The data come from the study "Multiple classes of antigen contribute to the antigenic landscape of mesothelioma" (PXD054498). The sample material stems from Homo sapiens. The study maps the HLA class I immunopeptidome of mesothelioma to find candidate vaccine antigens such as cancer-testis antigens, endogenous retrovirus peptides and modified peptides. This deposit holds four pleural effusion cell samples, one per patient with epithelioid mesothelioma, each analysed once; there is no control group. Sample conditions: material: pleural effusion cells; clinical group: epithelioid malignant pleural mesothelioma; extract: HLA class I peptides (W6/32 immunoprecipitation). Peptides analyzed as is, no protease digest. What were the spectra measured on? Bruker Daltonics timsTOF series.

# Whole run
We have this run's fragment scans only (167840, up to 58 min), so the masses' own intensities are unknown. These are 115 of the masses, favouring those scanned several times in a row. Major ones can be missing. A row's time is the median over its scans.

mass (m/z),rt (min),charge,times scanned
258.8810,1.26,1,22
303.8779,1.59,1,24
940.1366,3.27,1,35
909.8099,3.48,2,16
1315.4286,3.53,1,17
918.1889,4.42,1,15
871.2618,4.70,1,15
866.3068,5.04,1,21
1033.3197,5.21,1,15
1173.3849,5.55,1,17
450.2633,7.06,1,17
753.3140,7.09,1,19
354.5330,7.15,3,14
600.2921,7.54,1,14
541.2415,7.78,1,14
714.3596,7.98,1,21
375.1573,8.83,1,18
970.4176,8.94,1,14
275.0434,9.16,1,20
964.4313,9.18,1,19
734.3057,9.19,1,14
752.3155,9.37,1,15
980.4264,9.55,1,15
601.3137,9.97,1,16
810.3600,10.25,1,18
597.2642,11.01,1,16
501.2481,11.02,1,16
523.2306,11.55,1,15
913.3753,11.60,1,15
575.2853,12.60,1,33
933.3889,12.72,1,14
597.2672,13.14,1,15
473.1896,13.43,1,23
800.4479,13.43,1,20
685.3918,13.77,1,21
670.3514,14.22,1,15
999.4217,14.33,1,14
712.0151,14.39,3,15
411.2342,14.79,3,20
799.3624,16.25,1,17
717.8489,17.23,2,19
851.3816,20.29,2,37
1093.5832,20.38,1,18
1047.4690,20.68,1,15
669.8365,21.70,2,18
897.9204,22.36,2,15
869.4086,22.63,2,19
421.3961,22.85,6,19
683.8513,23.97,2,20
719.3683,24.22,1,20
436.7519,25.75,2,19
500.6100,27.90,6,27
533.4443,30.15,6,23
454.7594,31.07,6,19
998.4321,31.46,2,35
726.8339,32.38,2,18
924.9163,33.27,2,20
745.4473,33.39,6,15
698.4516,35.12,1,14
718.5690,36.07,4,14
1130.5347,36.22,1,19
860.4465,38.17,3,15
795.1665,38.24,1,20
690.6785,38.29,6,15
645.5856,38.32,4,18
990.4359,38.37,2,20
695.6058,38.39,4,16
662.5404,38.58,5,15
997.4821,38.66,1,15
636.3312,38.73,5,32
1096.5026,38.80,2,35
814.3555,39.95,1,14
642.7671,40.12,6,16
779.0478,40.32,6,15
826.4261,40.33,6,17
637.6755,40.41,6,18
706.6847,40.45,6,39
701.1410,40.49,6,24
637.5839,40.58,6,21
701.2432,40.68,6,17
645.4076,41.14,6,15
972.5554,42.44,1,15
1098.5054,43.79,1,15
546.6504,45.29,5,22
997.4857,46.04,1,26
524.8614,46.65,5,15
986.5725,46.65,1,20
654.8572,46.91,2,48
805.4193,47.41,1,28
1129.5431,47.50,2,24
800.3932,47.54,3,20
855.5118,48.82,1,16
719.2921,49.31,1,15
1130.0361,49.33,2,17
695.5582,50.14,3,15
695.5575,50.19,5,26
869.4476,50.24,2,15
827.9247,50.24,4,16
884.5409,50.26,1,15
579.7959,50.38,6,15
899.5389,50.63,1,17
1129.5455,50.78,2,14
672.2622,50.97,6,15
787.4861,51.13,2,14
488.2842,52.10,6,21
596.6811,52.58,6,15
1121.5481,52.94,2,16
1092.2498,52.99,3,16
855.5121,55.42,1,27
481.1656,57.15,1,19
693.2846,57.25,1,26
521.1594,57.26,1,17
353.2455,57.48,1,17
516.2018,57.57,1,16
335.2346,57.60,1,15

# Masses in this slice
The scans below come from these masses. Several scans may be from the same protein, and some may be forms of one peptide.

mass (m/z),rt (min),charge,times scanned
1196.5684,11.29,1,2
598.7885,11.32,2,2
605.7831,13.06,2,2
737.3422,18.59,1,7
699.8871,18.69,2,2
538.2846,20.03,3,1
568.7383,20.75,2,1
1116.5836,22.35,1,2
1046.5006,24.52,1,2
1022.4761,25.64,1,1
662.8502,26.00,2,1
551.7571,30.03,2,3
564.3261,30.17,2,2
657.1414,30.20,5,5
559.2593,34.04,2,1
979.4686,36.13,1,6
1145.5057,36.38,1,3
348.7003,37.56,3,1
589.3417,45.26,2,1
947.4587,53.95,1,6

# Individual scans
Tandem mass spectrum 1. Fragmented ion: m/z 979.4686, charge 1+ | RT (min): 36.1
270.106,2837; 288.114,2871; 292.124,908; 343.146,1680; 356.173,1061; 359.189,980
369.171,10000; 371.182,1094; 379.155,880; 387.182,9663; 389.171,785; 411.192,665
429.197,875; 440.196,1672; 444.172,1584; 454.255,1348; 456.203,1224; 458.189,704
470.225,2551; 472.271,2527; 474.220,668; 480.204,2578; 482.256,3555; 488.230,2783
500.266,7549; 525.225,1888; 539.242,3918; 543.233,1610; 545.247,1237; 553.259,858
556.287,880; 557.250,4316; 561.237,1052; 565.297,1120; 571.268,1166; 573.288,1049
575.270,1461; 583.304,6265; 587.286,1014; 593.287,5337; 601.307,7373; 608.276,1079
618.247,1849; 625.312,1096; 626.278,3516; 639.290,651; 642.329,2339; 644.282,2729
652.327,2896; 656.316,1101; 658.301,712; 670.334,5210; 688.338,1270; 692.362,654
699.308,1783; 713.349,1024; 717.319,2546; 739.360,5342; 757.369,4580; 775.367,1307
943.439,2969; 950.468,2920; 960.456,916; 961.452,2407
Possible peptides: {"DATVITSSW": "99%"}
From: Protein FAN (NSMAF, Q92636)
Fragment ions: 292.124 = y2, 379.155 = y3, 480.204 = y4, 593.287 = y5, 692.362 = y6, 288.114 = b3, 387.182 = b4, 500.266 = b5, 601.307 = b6, 688.338 = b7, 775.367 = b8, 575.270 = y5-H2O, 369.171 = b4-H2O, 482.256 = b5-H2O, 583.304 = b6-H2O, 670.334 = b7-H2O, 757.369 = b8-H2O, 359.189 = a4, 472.271 = a5, 961.452 = prec-H2O

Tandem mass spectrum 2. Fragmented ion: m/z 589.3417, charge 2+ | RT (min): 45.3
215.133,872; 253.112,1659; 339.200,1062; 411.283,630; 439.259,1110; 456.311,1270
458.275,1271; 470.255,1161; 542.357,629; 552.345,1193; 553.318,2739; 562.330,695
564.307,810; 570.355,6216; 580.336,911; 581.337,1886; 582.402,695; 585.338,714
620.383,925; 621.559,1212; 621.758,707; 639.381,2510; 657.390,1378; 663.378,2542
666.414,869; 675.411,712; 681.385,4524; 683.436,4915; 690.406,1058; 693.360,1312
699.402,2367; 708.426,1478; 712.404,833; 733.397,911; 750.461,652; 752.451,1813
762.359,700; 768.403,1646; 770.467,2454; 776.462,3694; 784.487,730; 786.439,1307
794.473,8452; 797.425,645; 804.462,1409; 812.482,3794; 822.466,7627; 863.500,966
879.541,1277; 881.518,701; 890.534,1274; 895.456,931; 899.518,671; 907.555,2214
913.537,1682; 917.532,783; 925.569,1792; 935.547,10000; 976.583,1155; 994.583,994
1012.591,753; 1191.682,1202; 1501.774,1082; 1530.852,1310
Possible peptides: {"EIINKTILSF": "99%"}
From: Ornithine aminotransferase, mitochondrial (OAT, P04181)
Fragment ions: 253.112 = y2, 580.336 = y5, 708.426 = y6, 822.466 = y7, 935.547 = y8, 470.255 = b4, 699.402 = b6, 812.482 = b7, 925.569 = b8, 1012.591 = b9, 562.330 = y5-H2O, 690.406 = y6-H2O, 804.462 = y7-H2O, 917.532 = y8-H2O, 581.337 = b5-NH3, 681.385 = b6-H2O, 794.473 = b7-H2O, 907.555 = b8-H2O, 994.583 = b9-H2O, 215.133 = a2, 784.487 = a7, 456.311 = internal KTIL

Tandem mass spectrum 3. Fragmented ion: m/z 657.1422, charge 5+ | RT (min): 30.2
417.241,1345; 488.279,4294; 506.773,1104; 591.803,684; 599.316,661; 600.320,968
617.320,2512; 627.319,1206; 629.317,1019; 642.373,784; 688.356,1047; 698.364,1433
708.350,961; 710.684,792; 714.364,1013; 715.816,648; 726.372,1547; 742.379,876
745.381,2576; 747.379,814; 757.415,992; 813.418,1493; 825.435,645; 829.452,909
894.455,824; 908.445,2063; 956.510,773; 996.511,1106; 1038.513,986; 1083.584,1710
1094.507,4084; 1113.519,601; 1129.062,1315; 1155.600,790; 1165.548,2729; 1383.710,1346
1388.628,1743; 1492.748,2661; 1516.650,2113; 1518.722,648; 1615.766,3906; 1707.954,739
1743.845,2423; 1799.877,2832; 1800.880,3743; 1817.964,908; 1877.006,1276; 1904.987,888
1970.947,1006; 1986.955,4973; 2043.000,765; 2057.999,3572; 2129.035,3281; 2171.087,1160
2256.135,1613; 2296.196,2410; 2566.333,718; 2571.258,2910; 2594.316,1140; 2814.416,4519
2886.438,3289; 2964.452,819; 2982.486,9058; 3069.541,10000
Possible peptides: not identified

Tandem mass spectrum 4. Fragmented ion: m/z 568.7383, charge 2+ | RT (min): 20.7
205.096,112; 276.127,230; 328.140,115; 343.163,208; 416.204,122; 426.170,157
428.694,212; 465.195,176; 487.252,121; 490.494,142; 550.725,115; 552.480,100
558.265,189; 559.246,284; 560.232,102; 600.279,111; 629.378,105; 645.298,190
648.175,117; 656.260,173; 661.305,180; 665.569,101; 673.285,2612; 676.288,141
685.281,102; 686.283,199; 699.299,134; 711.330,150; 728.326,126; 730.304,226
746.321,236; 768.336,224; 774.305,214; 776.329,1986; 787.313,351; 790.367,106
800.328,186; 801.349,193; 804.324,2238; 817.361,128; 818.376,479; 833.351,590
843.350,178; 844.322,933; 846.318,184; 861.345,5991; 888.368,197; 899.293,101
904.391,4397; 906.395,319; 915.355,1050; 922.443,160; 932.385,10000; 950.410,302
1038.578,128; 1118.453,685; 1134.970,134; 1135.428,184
Possible peptides: {"DARDTNMGAW": "98%"}
From: E3 ubiquitin-protein ligase UHRF1 (UHRF1, Q96T88)
Fragment ions: 205.096 = y1, 276.127 = y2, 950.410 = y8, 559.246 = b5, 673.285 = b6, 804.324 = b7, 861.345 = b8, 932.385 = b9, 656.260 = b6-NH3, 328.140 = b6-H2O++, 844.322 = b8-NH3, 915.355 = b9-NH3, 645.298 = a6, 776.329 = a7, 833.351 = a8, 904.391 = a9, 560.232 = prec-NH3++

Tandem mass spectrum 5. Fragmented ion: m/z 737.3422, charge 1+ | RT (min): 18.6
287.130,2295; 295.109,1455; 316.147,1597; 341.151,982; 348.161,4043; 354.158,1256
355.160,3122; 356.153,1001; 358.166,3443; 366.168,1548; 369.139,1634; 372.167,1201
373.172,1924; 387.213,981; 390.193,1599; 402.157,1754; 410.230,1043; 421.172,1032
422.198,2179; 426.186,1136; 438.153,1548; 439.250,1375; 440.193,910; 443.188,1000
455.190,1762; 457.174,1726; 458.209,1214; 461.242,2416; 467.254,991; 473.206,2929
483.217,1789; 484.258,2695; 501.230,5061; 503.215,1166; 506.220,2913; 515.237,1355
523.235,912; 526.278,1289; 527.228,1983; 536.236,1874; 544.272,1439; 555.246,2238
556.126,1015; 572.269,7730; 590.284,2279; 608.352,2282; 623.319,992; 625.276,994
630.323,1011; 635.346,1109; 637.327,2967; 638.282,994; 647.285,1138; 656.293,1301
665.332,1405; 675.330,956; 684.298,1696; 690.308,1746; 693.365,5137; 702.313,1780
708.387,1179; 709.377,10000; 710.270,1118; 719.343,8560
Possible peptides: {"DVTGQAF": "90%"}
Fragment ions: 422.198 = y4, 523.235 = y5, 316.147 = b3, 373.172 = b4, 501.230 = b5, 572.269 = b6, 506.220 = y5-NH3, 355.160 = b4-H2O, 483.217 = b5-H2O, 555.246 = b6-NH3, 544.272 = a6, 719.343 = prec-H2O, 287.130 = internal TGQ, 358.166 = internal TGQA

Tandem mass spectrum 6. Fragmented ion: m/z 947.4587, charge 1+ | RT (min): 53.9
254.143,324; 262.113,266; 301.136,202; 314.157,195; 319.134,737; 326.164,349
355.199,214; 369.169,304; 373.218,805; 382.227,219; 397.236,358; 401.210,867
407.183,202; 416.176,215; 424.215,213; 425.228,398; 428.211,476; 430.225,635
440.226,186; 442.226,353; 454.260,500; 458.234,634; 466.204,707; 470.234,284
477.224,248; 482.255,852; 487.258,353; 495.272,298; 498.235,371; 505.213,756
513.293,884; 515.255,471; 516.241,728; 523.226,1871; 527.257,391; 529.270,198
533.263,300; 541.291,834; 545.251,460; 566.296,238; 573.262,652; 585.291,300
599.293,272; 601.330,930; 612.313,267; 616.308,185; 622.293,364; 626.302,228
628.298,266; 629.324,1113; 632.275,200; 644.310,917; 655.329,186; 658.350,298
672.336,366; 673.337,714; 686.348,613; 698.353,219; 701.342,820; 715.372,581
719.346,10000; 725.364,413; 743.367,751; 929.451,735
Possible peptides: {"DLPVGFGGW": "99%"}
From: Coagulation factor XIII A chain (F13A1, P00488)
Fragment ions: 262.113 = y2, 319.134 = y3, 466.204 = y4, 523.226 = y5, 622.293 = y6, 719.346 = y7, 326.164 = b3, 425.228 = b4, 482.255 = b5, 629.324 = b6, 686.348 = b7, 743.367 = b8, 725.364 = b8-H2O, 397.236 = a4, 454.260 = a5, 601.330 = a6, 658.350 = a7, 715.372 = a8, 929.451 = prec-H2O, 254.143 = internal PVG, 401.210 = internal PVGF, 458.234 = internal PVGFG, 515.255 = internal PVGFGG

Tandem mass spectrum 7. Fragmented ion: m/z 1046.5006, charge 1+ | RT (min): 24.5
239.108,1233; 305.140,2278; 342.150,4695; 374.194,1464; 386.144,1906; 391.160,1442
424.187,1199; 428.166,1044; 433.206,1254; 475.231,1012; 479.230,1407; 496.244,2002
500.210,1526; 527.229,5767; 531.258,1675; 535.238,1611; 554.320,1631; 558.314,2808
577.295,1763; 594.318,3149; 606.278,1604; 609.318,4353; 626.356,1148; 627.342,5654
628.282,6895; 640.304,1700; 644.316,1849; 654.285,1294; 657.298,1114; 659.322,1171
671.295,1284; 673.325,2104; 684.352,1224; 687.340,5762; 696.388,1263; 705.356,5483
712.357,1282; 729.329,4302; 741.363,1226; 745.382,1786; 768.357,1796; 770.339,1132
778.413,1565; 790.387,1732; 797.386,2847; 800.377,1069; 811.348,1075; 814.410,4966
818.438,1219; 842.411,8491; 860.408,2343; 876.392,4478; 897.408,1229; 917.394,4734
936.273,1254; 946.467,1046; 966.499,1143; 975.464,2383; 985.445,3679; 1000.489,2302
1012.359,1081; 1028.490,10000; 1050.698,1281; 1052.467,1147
Possible peptides: {"AVFTTGQHW": "99%"}
From: Aquaporin-3 (AQP3, Q92482)
Fragment ions: 342.150 = y2, 527.229 = y4, 628.282 = y5, 729.329 = y6, 876.392 = y7, 975.464 = y8, 577.295 = b6, 705.356 = b7, 842.411 = b8, 687.340 = b7-H2O, 814.410 = a8, 1028.490 = prec-H2O, 424.187 = internal TGQH

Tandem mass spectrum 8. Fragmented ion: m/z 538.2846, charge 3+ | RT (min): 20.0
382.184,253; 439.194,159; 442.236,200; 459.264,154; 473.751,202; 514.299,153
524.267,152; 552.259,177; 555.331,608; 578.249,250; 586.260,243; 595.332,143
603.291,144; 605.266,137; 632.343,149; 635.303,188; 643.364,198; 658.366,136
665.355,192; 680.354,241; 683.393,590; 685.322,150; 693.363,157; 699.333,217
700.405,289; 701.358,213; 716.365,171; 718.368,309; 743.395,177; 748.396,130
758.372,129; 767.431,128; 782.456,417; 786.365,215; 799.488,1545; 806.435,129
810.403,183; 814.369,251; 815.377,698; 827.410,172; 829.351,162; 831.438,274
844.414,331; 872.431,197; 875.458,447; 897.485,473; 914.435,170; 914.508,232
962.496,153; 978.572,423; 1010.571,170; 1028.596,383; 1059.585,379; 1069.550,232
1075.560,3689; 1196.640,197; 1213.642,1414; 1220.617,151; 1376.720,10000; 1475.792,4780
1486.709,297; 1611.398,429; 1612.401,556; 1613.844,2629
Possible peptides: {"HVYGELDVQIQRR": "99%"}
From: Coagulation factor XIII A chain (F13A1, P00488)
Fragment ions: 459.264 = y3, 700.405 = y5, 799.488 = y6, 914.508 = y7, 514.299 = y8++, 1213.642 = y10, 1376.720 = y11, 1475.792 = y12, 586.260 = b5, 699.333 = b6, 814.369 = b7, 442.236 = y3-NH3, 555.331 = y4-NH3, 683.393 = y5-NH3, 782.456 = y6-NH3, 897.485 = y7-NH3, 1010.571 = y8-NH3, 1196.640 = y10-NH3, 680.354 = y11-NH3++, 382.184 = b3-H2O, 439.194 = b4-H2O, 786.365 = a7

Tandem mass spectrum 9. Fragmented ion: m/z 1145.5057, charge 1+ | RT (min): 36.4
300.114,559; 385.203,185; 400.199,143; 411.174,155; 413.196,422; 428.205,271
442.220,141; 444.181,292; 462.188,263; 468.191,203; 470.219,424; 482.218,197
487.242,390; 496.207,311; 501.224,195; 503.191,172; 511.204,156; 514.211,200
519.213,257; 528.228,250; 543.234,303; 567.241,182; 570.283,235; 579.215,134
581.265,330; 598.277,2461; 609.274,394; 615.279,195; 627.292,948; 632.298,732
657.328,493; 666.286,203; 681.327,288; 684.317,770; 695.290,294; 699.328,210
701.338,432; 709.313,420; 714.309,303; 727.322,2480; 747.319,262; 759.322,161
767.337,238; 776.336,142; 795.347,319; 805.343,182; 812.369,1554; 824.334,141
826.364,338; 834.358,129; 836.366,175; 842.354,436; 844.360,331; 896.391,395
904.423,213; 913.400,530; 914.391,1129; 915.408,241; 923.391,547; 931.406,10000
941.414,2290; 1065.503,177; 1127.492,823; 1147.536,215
Possible peptides: {"DVPSDLGQEW": "99%"}
From: Snurportin-1 (SNUPN, O95149)
Fragment ions: 462.188 = y3, 519.213 = y4, 632.298 = y5, 747.319 = y6, 834.358 = y7, 931.406 = y8, 514.211 = b5, 627.292 = b6, 684.317 = b7, 812.369 = b8, 941.414 = b9, 444.181 = y3-H2O, 615.279 = y5-NH3, 913.400 = y8-H2O, 914.391 = y8-NH3, 496.207 = b5-H2O, 609.274 = b6-H2O, 795.347 = b8-NH3, 923.391 = b9-H2O, 1127.492 = prec-H2O, 300.114 = internal PSD, 413.196 = internal PSDL, 428.205 = internal LGQE, 470.219 = internal PSDLG, 598.277 = internal PSDLGQ, 915.408 = y8-NH3 isotope

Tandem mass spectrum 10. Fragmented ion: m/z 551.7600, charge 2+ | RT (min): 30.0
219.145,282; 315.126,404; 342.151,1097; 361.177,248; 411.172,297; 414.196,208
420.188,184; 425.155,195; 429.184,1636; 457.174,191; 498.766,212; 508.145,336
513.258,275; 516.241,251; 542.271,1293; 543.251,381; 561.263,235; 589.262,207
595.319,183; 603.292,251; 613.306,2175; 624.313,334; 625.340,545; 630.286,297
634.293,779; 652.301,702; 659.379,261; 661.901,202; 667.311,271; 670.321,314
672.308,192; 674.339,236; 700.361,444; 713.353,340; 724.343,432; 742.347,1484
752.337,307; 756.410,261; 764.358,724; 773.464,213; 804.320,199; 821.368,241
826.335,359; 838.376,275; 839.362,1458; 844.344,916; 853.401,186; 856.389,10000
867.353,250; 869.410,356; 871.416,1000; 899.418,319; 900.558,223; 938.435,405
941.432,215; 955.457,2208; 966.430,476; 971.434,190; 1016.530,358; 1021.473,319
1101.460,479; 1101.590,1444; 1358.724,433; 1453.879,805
Possible peptides: {"FVNEAISHW": "90%"}
From: 5-cytosine rRNA methyltransferase NSUN4 (NSUN4, Q96CB9)
Fragment ions: 342.151 = y2, 429.184 = y3, 542.271 = y4, 613.306 = y5, 742.347 = y6, 856.389 = y7, 955.457 = y8, 561.263 = b5, 674.339 = b6, 411.172 = y3-H2O, 724.343 = y6-H2O, 838.376 = y7-H2O, 839.362 = y7-NH3, 420.188 = y7-NH3++, 938.435 = y8-NH3, 219.145 = a2, 543.251 = prec-NH3++, 315.126 = internal NEA, 414.196 = internal VNEA

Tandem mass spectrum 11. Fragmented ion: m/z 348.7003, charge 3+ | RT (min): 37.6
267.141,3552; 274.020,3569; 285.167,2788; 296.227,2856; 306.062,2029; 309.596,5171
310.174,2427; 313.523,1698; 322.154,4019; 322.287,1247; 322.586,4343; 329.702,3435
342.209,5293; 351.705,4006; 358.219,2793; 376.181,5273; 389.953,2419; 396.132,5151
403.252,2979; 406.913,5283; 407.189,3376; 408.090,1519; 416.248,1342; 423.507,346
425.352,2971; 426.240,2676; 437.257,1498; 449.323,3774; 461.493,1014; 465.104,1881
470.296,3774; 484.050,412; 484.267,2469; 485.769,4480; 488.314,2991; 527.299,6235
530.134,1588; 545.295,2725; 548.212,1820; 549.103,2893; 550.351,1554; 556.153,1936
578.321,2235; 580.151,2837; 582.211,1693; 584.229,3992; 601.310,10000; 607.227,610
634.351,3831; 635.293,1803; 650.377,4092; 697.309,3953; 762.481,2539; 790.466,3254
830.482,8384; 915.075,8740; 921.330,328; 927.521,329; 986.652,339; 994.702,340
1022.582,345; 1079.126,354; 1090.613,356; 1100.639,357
Possible peptides: unidentified

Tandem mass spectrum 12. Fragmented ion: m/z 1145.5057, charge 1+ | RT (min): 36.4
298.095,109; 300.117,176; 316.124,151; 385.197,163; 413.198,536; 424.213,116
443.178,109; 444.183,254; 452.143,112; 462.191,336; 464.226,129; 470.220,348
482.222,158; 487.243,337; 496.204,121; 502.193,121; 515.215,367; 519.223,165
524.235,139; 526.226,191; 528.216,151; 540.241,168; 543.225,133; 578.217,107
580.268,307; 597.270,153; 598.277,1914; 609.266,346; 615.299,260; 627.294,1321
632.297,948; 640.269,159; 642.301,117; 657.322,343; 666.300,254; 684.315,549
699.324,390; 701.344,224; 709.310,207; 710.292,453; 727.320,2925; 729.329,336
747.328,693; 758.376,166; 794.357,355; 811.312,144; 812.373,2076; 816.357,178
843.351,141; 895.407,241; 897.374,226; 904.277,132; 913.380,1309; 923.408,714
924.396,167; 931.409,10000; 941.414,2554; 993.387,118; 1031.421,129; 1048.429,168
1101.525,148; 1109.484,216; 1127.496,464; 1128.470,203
The same precursor as scan 9 and at about the same time. Shared peaks include scan 9's b6, b7, b8, b9, y3, y5, y6 and y8.
Possible peptides: {"DVPSDLGQEW": "99%"}
From: Snurportin-1 (SNUPN, O95149)
Fragment ions: 462.191 = y3, 632.297 = y5, 747.328 = y6, 931.409 = y8, 627.294 = b6, 684.315 = b7, 812.373 = b8, 941.414 = b9, 316.124 = y2-H2O, 444.183 = y3-H2O, 496.204 = b5-H2O, 666.300 = b7-H2O, 794.357 = b8-H2O, 923.408 = b9-H2O, 924.396 = b9-NH3, 1127.496 = prec-H2O, 1128.470 = prec-NH3, 300.117 = internal PSD, 413.198 = internal PSDL, 470.220 = internal PSDLG, 598.277 = internal PSDLGQ

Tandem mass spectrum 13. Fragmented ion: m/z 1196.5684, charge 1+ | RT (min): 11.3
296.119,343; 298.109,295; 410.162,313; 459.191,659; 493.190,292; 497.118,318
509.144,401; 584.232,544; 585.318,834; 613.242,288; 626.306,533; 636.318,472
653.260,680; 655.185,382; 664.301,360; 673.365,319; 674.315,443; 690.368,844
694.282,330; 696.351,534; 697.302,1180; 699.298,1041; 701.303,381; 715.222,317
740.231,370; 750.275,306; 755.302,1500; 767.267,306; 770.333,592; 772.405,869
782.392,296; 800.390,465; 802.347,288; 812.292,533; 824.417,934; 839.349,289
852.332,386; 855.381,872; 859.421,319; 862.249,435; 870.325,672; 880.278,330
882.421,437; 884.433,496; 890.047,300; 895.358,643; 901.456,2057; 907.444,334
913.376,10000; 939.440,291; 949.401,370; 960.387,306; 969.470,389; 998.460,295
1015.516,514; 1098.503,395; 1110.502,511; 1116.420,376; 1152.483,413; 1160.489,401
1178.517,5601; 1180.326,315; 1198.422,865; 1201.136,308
Possible peptides: {"EVLDKSQTNY": "90%"}
From: EF-hand domain-containing family member C2 (EFHC2, Q5JST6)
Fragment ions: 296.119 = y2, 855.381 = y7, 585.318 = b5, 800.390 = b7, 901.456 = b8, 1015.516 = b9, 782.392 = b7-H2O, 884.433 = b8-NH3, 998.460 = b9-NH3, 772.405 = a7, 1178.517 = prec-H2O

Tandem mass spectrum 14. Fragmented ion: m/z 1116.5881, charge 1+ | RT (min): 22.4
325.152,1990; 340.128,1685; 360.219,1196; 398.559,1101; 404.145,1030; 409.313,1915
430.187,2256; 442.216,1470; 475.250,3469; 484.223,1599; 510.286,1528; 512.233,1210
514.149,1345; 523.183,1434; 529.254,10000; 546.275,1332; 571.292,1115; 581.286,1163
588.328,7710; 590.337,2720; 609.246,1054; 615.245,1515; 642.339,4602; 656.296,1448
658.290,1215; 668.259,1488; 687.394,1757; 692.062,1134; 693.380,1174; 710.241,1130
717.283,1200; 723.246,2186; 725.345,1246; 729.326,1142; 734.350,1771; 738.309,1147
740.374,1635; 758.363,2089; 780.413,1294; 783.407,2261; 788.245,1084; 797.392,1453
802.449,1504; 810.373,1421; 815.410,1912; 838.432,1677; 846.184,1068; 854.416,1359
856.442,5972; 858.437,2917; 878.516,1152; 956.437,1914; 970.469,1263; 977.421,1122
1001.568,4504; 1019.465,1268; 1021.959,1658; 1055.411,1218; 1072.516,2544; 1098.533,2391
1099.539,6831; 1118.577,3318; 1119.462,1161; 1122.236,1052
Possible peptides: {"DSINVIDVNK": "99%"}
From: Geranylgeranyl transferase type-2 subunit beta (RABGGTB, P53611)
Fragment ions: 360.219 = y3, 475.250 = y4, 588.328 = y5, 687.394 = y6, 430.187 = b4, 529.254 = b5, 642.339 = b6, 970.469 = b9, 512.233 = b5-NH3, 1099.539 = prec-NH3

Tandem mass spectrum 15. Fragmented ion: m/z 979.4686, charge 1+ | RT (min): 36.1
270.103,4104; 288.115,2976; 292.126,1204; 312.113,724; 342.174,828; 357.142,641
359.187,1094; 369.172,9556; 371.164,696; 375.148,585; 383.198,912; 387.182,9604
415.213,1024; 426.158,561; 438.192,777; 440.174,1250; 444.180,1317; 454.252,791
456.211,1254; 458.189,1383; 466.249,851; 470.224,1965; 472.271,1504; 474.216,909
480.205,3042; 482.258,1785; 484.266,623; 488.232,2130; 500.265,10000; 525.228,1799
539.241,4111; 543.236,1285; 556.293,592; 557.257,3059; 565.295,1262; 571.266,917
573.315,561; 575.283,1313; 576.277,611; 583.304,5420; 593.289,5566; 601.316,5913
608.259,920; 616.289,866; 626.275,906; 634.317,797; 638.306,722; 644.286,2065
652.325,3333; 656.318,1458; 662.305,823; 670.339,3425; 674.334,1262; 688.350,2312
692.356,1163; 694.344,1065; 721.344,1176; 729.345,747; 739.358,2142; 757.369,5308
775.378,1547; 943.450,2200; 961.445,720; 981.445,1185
Same precursor as scan 1 and at about the same time. Shared peaks include that scan's b5, b6, b7, b8, y2, y4, y5 and y6.
Possible peptides: {"DATVITSSW": "99%"}
From: Protein FAN (NSMAF, Q92636)
Fragment ions: 292.126 = y2, 480.205 = y4, 593.289 = y5, 692.356 = y6, 288.115 = b3, 387.182 = b4, 500.265 = b5, 601.316 = b6, 688.350 = b7, 775.378 = b8, 575.283 = y5-H2O, 674.334 = y6-H2O, 369.172 = b4-H2O, 482.258 = b5-H2O, 583.304 = b6-H2O, 670.339 = b7-H2O, 757.369 = b8-H2O, 359.187 = a4, 472.271 = a5, 573.315 = a6, 961.445 = prec-H2O, 576.277 = y5-H2O isotope

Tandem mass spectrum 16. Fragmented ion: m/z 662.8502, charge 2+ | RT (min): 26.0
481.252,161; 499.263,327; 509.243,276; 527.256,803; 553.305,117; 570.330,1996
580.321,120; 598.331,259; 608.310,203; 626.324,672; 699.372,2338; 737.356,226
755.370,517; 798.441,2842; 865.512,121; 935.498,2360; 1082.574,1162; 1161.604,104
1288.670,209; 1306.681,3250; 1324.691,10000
Possible peptides: {"ELFHVEPGLQR": "99%"}
From: E3 ubiquitin-protein ligase UHRF1 (UHRF1, Q96T88)
Fragment ions: 570.330 = y5, 699.372 = y6, 798.441 = y7, 935.498 = y8, 1082.574 = y9, 598.331 = y10++, 527.256 = b4, 626.324 = b5, 755.370 = b6, 553.305 = y5-NH3, 509.243 = b4-H2O, 608.310 = b5-H2O, 737.356 = b6-H2O, 499.263 = a4, 1324.691 = prec

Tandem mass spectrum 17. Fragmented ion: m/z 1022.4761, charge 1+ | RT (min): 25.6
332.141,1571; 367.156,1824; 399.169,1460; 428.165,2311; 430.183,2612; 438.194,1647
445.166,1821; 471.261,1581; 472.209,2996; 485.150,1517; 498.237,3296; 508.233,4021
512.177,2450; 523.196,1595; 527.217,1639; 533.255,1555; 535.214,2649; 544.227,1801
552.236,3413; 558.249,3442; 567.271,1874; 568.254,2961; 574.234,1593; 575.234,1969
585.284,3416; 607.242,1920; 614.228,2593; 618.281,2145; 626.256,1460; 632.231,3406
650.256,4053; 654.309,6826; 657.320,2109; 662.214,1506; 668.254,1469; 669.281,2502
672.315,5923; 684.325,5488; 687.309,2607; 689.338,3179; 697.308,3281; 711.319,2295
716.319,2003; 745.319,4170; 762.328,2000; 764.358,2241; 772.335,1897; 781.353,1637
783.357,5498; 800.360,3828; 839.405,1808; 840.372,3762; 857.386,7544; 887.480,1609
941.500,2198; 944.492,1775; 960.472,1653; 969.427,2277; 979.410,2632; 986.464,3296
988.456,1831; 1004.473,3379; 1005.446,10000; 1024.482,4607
Possible peptides: {"EIIDNSQGF": "98%"}
From: Phosphoserine aminotransferase (PSAT1, Q9Y617)
Fragment ions: 438.194 = y4, 552.236 = y5, 585.284 = b5, 672.315 = b6, 800.360 = b7, 857.386 = b8, 535.214 = y5-NH3, 762.328 = y7-H2O, 567.271 = b5-H2O, 568.254 = b5-NH3, 654.309 = b6-H2O, 783.357 = b7-NH3, 840.372 = b8-NH3, 1004.473 = prec-H2O, 1005.446 = prec-NH3, 430.183 = internal IDNS, 445.166 = internal DNSQ

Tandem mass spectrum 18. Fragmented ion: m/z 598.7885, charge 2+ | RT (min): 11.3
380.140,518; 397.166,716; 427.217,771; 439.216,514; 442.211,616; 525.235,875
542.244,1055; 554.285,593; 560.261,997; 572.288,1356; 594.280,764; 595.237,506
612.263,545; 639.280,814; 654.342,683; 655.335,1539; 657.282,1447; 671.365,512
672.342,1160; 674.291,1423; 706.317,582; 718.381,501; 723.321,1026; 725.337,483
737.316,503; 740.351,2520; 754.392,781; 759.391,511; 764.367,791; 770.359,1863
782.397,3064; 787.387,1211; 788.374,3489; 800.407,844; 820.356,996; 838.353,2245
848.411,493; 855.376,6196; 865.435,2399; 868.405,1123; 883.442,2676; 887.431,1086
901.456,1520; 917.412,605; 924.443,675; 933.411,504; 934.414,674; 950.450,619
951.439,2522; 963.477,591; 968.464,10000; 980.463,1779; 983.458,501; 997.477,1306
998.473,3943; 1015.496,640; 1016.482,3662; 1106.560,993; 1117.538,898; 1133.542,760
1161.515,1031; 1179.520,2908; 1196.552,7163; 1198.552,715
Same neutral mass as scan 13, at another charge and at about the same time. Recurring here: scan 13's b7, b8, b9 and y7.
Possible peptides: {"EVLDKSQTNY": "99%"}
From: EF-hand domain-containing family member C2 (EFHC2, Q5JST6)
Fragment ions: 397.166 = y3, 525.235 = y4, 612.263 = y5, 740.351 = y6, 855.376 = y7, 968.464 = y8, 672.342 = b6, 800.407 = b7, 901.456 = b8, 1015.496 = b9, 380.140 = y3-NH3, 595.237 = y5-NH3, 723.321 = y6-NH3, 838.353 = y7-NH3, 950.450 = y8-H2O, 951.439 = y8-NH3, 439.216 = b4-H2O, 654.342 = b6-H2O, 655.335 = b6-NH3, 782.397 = b7-H2O, 883.442 = b8-H2O, 997.477 = b9-H2O, 998.473 = b9-NH3

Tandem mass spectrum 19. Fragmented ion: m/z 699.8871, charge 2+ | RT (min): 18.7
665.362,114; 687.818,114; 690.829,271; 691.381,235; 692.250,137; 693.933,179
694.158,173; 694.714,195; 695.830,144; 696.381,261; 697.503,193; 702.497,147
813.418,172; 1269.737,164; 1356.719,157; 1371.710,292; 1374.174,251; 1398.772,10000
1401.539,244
Possible peptides: {"ENVLITGGGRGIGR": "60%"}
From: Short-chain dehydrogenase/reductase 3 (DHRS3, O75911), if the peptide is right
Fragment ions: 1269.737 = y13, 813.418 = y9-NH3, 691.381 = prec-NH3++, 1398.772 = prec

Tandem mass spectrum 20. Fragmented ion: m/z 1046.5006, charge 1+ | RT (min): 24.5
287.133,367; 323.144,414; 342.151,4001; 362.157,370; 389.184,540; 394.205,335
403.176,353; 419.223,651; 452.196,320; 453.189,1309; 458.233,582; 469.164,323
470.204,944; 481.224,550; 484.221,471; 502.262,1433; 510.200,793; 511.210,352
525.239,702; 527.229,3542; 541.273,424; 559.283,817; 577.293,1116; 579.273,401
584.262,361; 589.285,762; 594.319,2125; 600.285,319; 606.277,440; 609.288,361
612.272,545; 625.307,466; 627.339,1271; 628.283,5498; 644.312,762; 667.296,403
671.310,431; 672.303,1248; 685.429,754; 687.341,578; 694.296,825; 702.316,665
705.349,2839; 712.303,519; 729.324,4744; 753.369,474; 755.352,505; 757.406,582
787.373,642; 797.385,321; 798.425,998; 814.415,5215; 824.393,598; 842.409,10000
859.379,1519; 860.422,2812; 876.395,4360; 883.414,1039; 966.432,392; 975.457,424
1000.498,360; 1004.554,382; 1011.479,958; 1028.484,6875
Same precursor as scan 7 and at about the same time. Shared peaks include that scan's b7, b8, y2, y4, y5, y6, y7 and y8.
Possible peptides: {"AVFTTGQHW": "99%"}
From: Aquaporin-3 (AQP3, Q92482)
Fragment ions: 342.151 = y2, 470.204 = y3, 527.229 = y4, 628.283 = y5, 729.324 = y6, 876.395 = y7, 975.457 = y8, 419.223 = b4, 577.293 = b6, 705.349 = b7, 842.409 = b8, 452.196 = y3-H2O, 510.200 = y4-NH3, 712.303 = y6-NH3, 859.379 = y7-NH3, 502.262 = b5-H2O, 559.283 = b6-H2O, 687.341 = b7-H2O, 824.393 = b8-H2O, 814.415 = a8, 1028.484 = prec-H2O, 287.133 = internal TGQ, 323.144 = internal GQH, 511.210 = y4-NH3 isotope

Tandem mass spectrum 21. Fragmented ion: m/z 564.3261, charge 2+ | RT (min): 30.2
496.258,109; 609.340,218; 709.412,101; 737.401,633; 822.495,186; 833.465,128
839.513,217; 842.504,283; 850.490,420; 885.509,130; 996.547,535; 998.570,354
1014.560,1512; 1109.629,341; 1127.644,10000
Possible peptides: unidentified

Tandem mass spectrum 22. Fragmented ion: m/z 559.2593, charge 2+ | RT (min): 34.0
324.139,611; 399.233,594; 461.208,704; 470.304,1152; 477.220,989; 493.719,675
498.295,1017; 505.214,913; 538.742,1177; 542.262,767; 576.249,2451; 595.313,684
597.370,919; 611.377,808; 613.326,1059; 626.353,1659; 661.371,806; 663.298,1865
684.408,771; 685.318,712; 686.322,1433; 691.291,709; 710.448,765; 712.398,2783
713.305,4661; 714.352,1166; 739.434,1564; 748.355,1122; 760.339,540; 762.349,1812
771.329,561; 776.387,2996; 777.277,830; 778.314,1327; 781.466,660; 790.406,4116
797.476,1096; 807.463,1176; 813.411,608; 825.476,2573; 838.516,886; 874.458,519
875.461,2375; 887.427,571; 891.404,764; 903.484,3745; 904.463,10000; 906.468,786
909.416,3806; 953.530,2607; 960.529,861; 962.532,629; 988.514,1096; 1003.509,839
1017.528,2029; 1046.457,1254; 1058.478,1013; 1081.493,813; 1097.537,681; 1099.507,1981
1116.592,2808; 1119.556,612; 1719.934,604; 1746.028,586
Possible peptides: {"AHFGYHWSL": "99%"}
From: NADH dehydrogenase [ubiquinone] 1 alpha subcomplex subunit 1 (NDUFA1, O15239)
Fragment ions: 542.262 = y4, 762.349 = y6, 909.416 = y7, 1046.457 = y8, 576.249 = b5, 713.305 = b6, 493.719 = b8++, 891.404 = y7-H2O, 685.318 = a6

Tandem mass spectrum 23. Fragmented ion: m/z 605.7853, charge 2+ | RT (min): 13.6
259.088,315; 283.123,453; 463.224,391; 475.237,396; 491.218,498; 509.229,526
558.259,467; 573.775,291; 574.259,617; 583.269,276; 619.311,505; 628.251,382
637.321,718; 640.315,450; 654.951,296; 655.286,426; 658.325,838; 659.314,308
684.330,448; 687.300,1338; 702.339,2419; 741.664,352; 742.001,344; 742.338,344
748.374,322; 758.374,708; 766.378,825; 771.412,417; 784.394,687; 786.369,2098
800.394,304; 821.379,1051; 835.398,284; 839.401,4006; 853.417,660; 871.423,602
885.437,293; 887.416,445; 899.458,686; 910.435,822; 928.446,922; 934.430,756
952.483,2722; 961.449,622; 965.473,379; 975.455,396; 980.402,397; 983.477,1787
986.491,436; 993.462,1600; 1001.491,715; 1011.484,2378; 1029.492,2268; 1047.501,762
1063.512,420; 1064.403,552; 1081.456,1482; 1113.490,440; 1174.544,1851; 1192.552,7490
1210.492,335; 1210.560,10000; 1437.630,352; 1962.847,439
Possible peptides: {"EEIHKFSGTY": "99%"}
From: Short-chain dehydrogenase/reductase 3 (DHRS3, O75911)
Fragment ions: 283.123 = y2, 702.339 = y6, 839.401 = y7, 952.483 = y8, 259.088 = b2, 509.229 = b4, 637.321 = b5, 784.394 = b6, 871.423 = b7, 928.446 = b8, 1029.492 = b9, 684.330 = y6-H2O, 821.379 = y7-H2O, 1063.512 = y9-H2O, 491.218 = b4-H2O, 619.311 = b5-H2O, 766.378 = b6-H2O, 853.417 = b7-H2O, 910.435 = b8-H2O, 1011.484 = b9-H2O, 1001.491 = a9, 1210.560 = prec
Looks chimeric with: TVETRDGQVINETSQHHDDLE, charge 4, m/z 606.53; its peaks: 628.251 = y5, 887.416 = b8, 980.402 = y8, 986.491 = b9, 1081.456 = y9, 1210.492 = y10, 1437.630 = y12

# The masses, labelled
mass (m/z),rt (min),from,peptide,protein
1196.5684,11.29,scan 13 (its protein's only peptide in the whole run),EVLDKSQTNY,EFHC2 (rests on one peptide)
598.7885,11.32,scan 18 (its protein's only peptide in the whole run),EVLDKSQTNY,EFHC2 (rests on one peptide)
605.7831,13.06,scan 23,EEIHKFSGTY,DHRS3
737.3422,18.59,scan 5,DVTGQAF,-
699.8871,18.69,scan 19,ENVLITGGGRGIGR (uncertain),"DHRS3, if the peptide is right"
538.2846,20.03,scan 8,HVYGELDVQIQRR,F13A1
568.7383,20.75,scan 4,DARDTNMGAW,UHRF1
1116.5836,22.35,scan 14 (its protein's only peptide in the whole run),DSINVIDVNK,RABGGTB (rests on one peptide)
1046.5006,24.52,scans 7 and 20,AVFTTGQHW,AQP3
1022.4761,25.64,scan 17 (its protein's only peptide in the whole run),EIIDNSQGF,PSAT1 (rests on one peptide)
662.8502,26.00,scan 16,ELFHVEPGLQR,UHRF1
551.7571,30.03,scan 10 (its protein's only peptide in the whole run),FVNEAISHW,NSUN4 (rests on one peptide)
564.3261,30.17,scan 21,unassigned,-
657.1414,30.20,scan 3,unassigned,-
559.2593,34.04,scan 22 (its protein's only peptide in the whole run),AHFGYHWSL,NDUFA1 (rests on one peptide)
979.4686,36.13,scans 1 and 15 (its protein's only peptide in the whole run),DATVITSSW,NSMAF (rests on one peptide)
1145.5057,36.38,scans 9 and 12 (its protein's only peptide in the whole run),DVPSDLGQEW,SNUPN (rests on one peptide)
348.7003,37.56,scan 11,unassigned,-
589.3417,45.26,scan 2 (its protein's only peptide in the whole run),EIINKTILSF,OAT (rests on one peptide)
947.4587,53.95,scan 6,DLPVGFGGW,F13A1

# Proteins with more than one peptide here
- Scans 4 and 16: 2 peptides of E3 ubiquitin-protein ligase UHRF1 (UHRF1, Q96T88). These scans cover residues 34-44 and 142-151 of its 793 residues.
- Scans 6 and 8: 2 peptides of Coagulation factor XIII A chain (F13A1, P00488). These scans cover residues 385-393 and 717-729 of its 732 residues.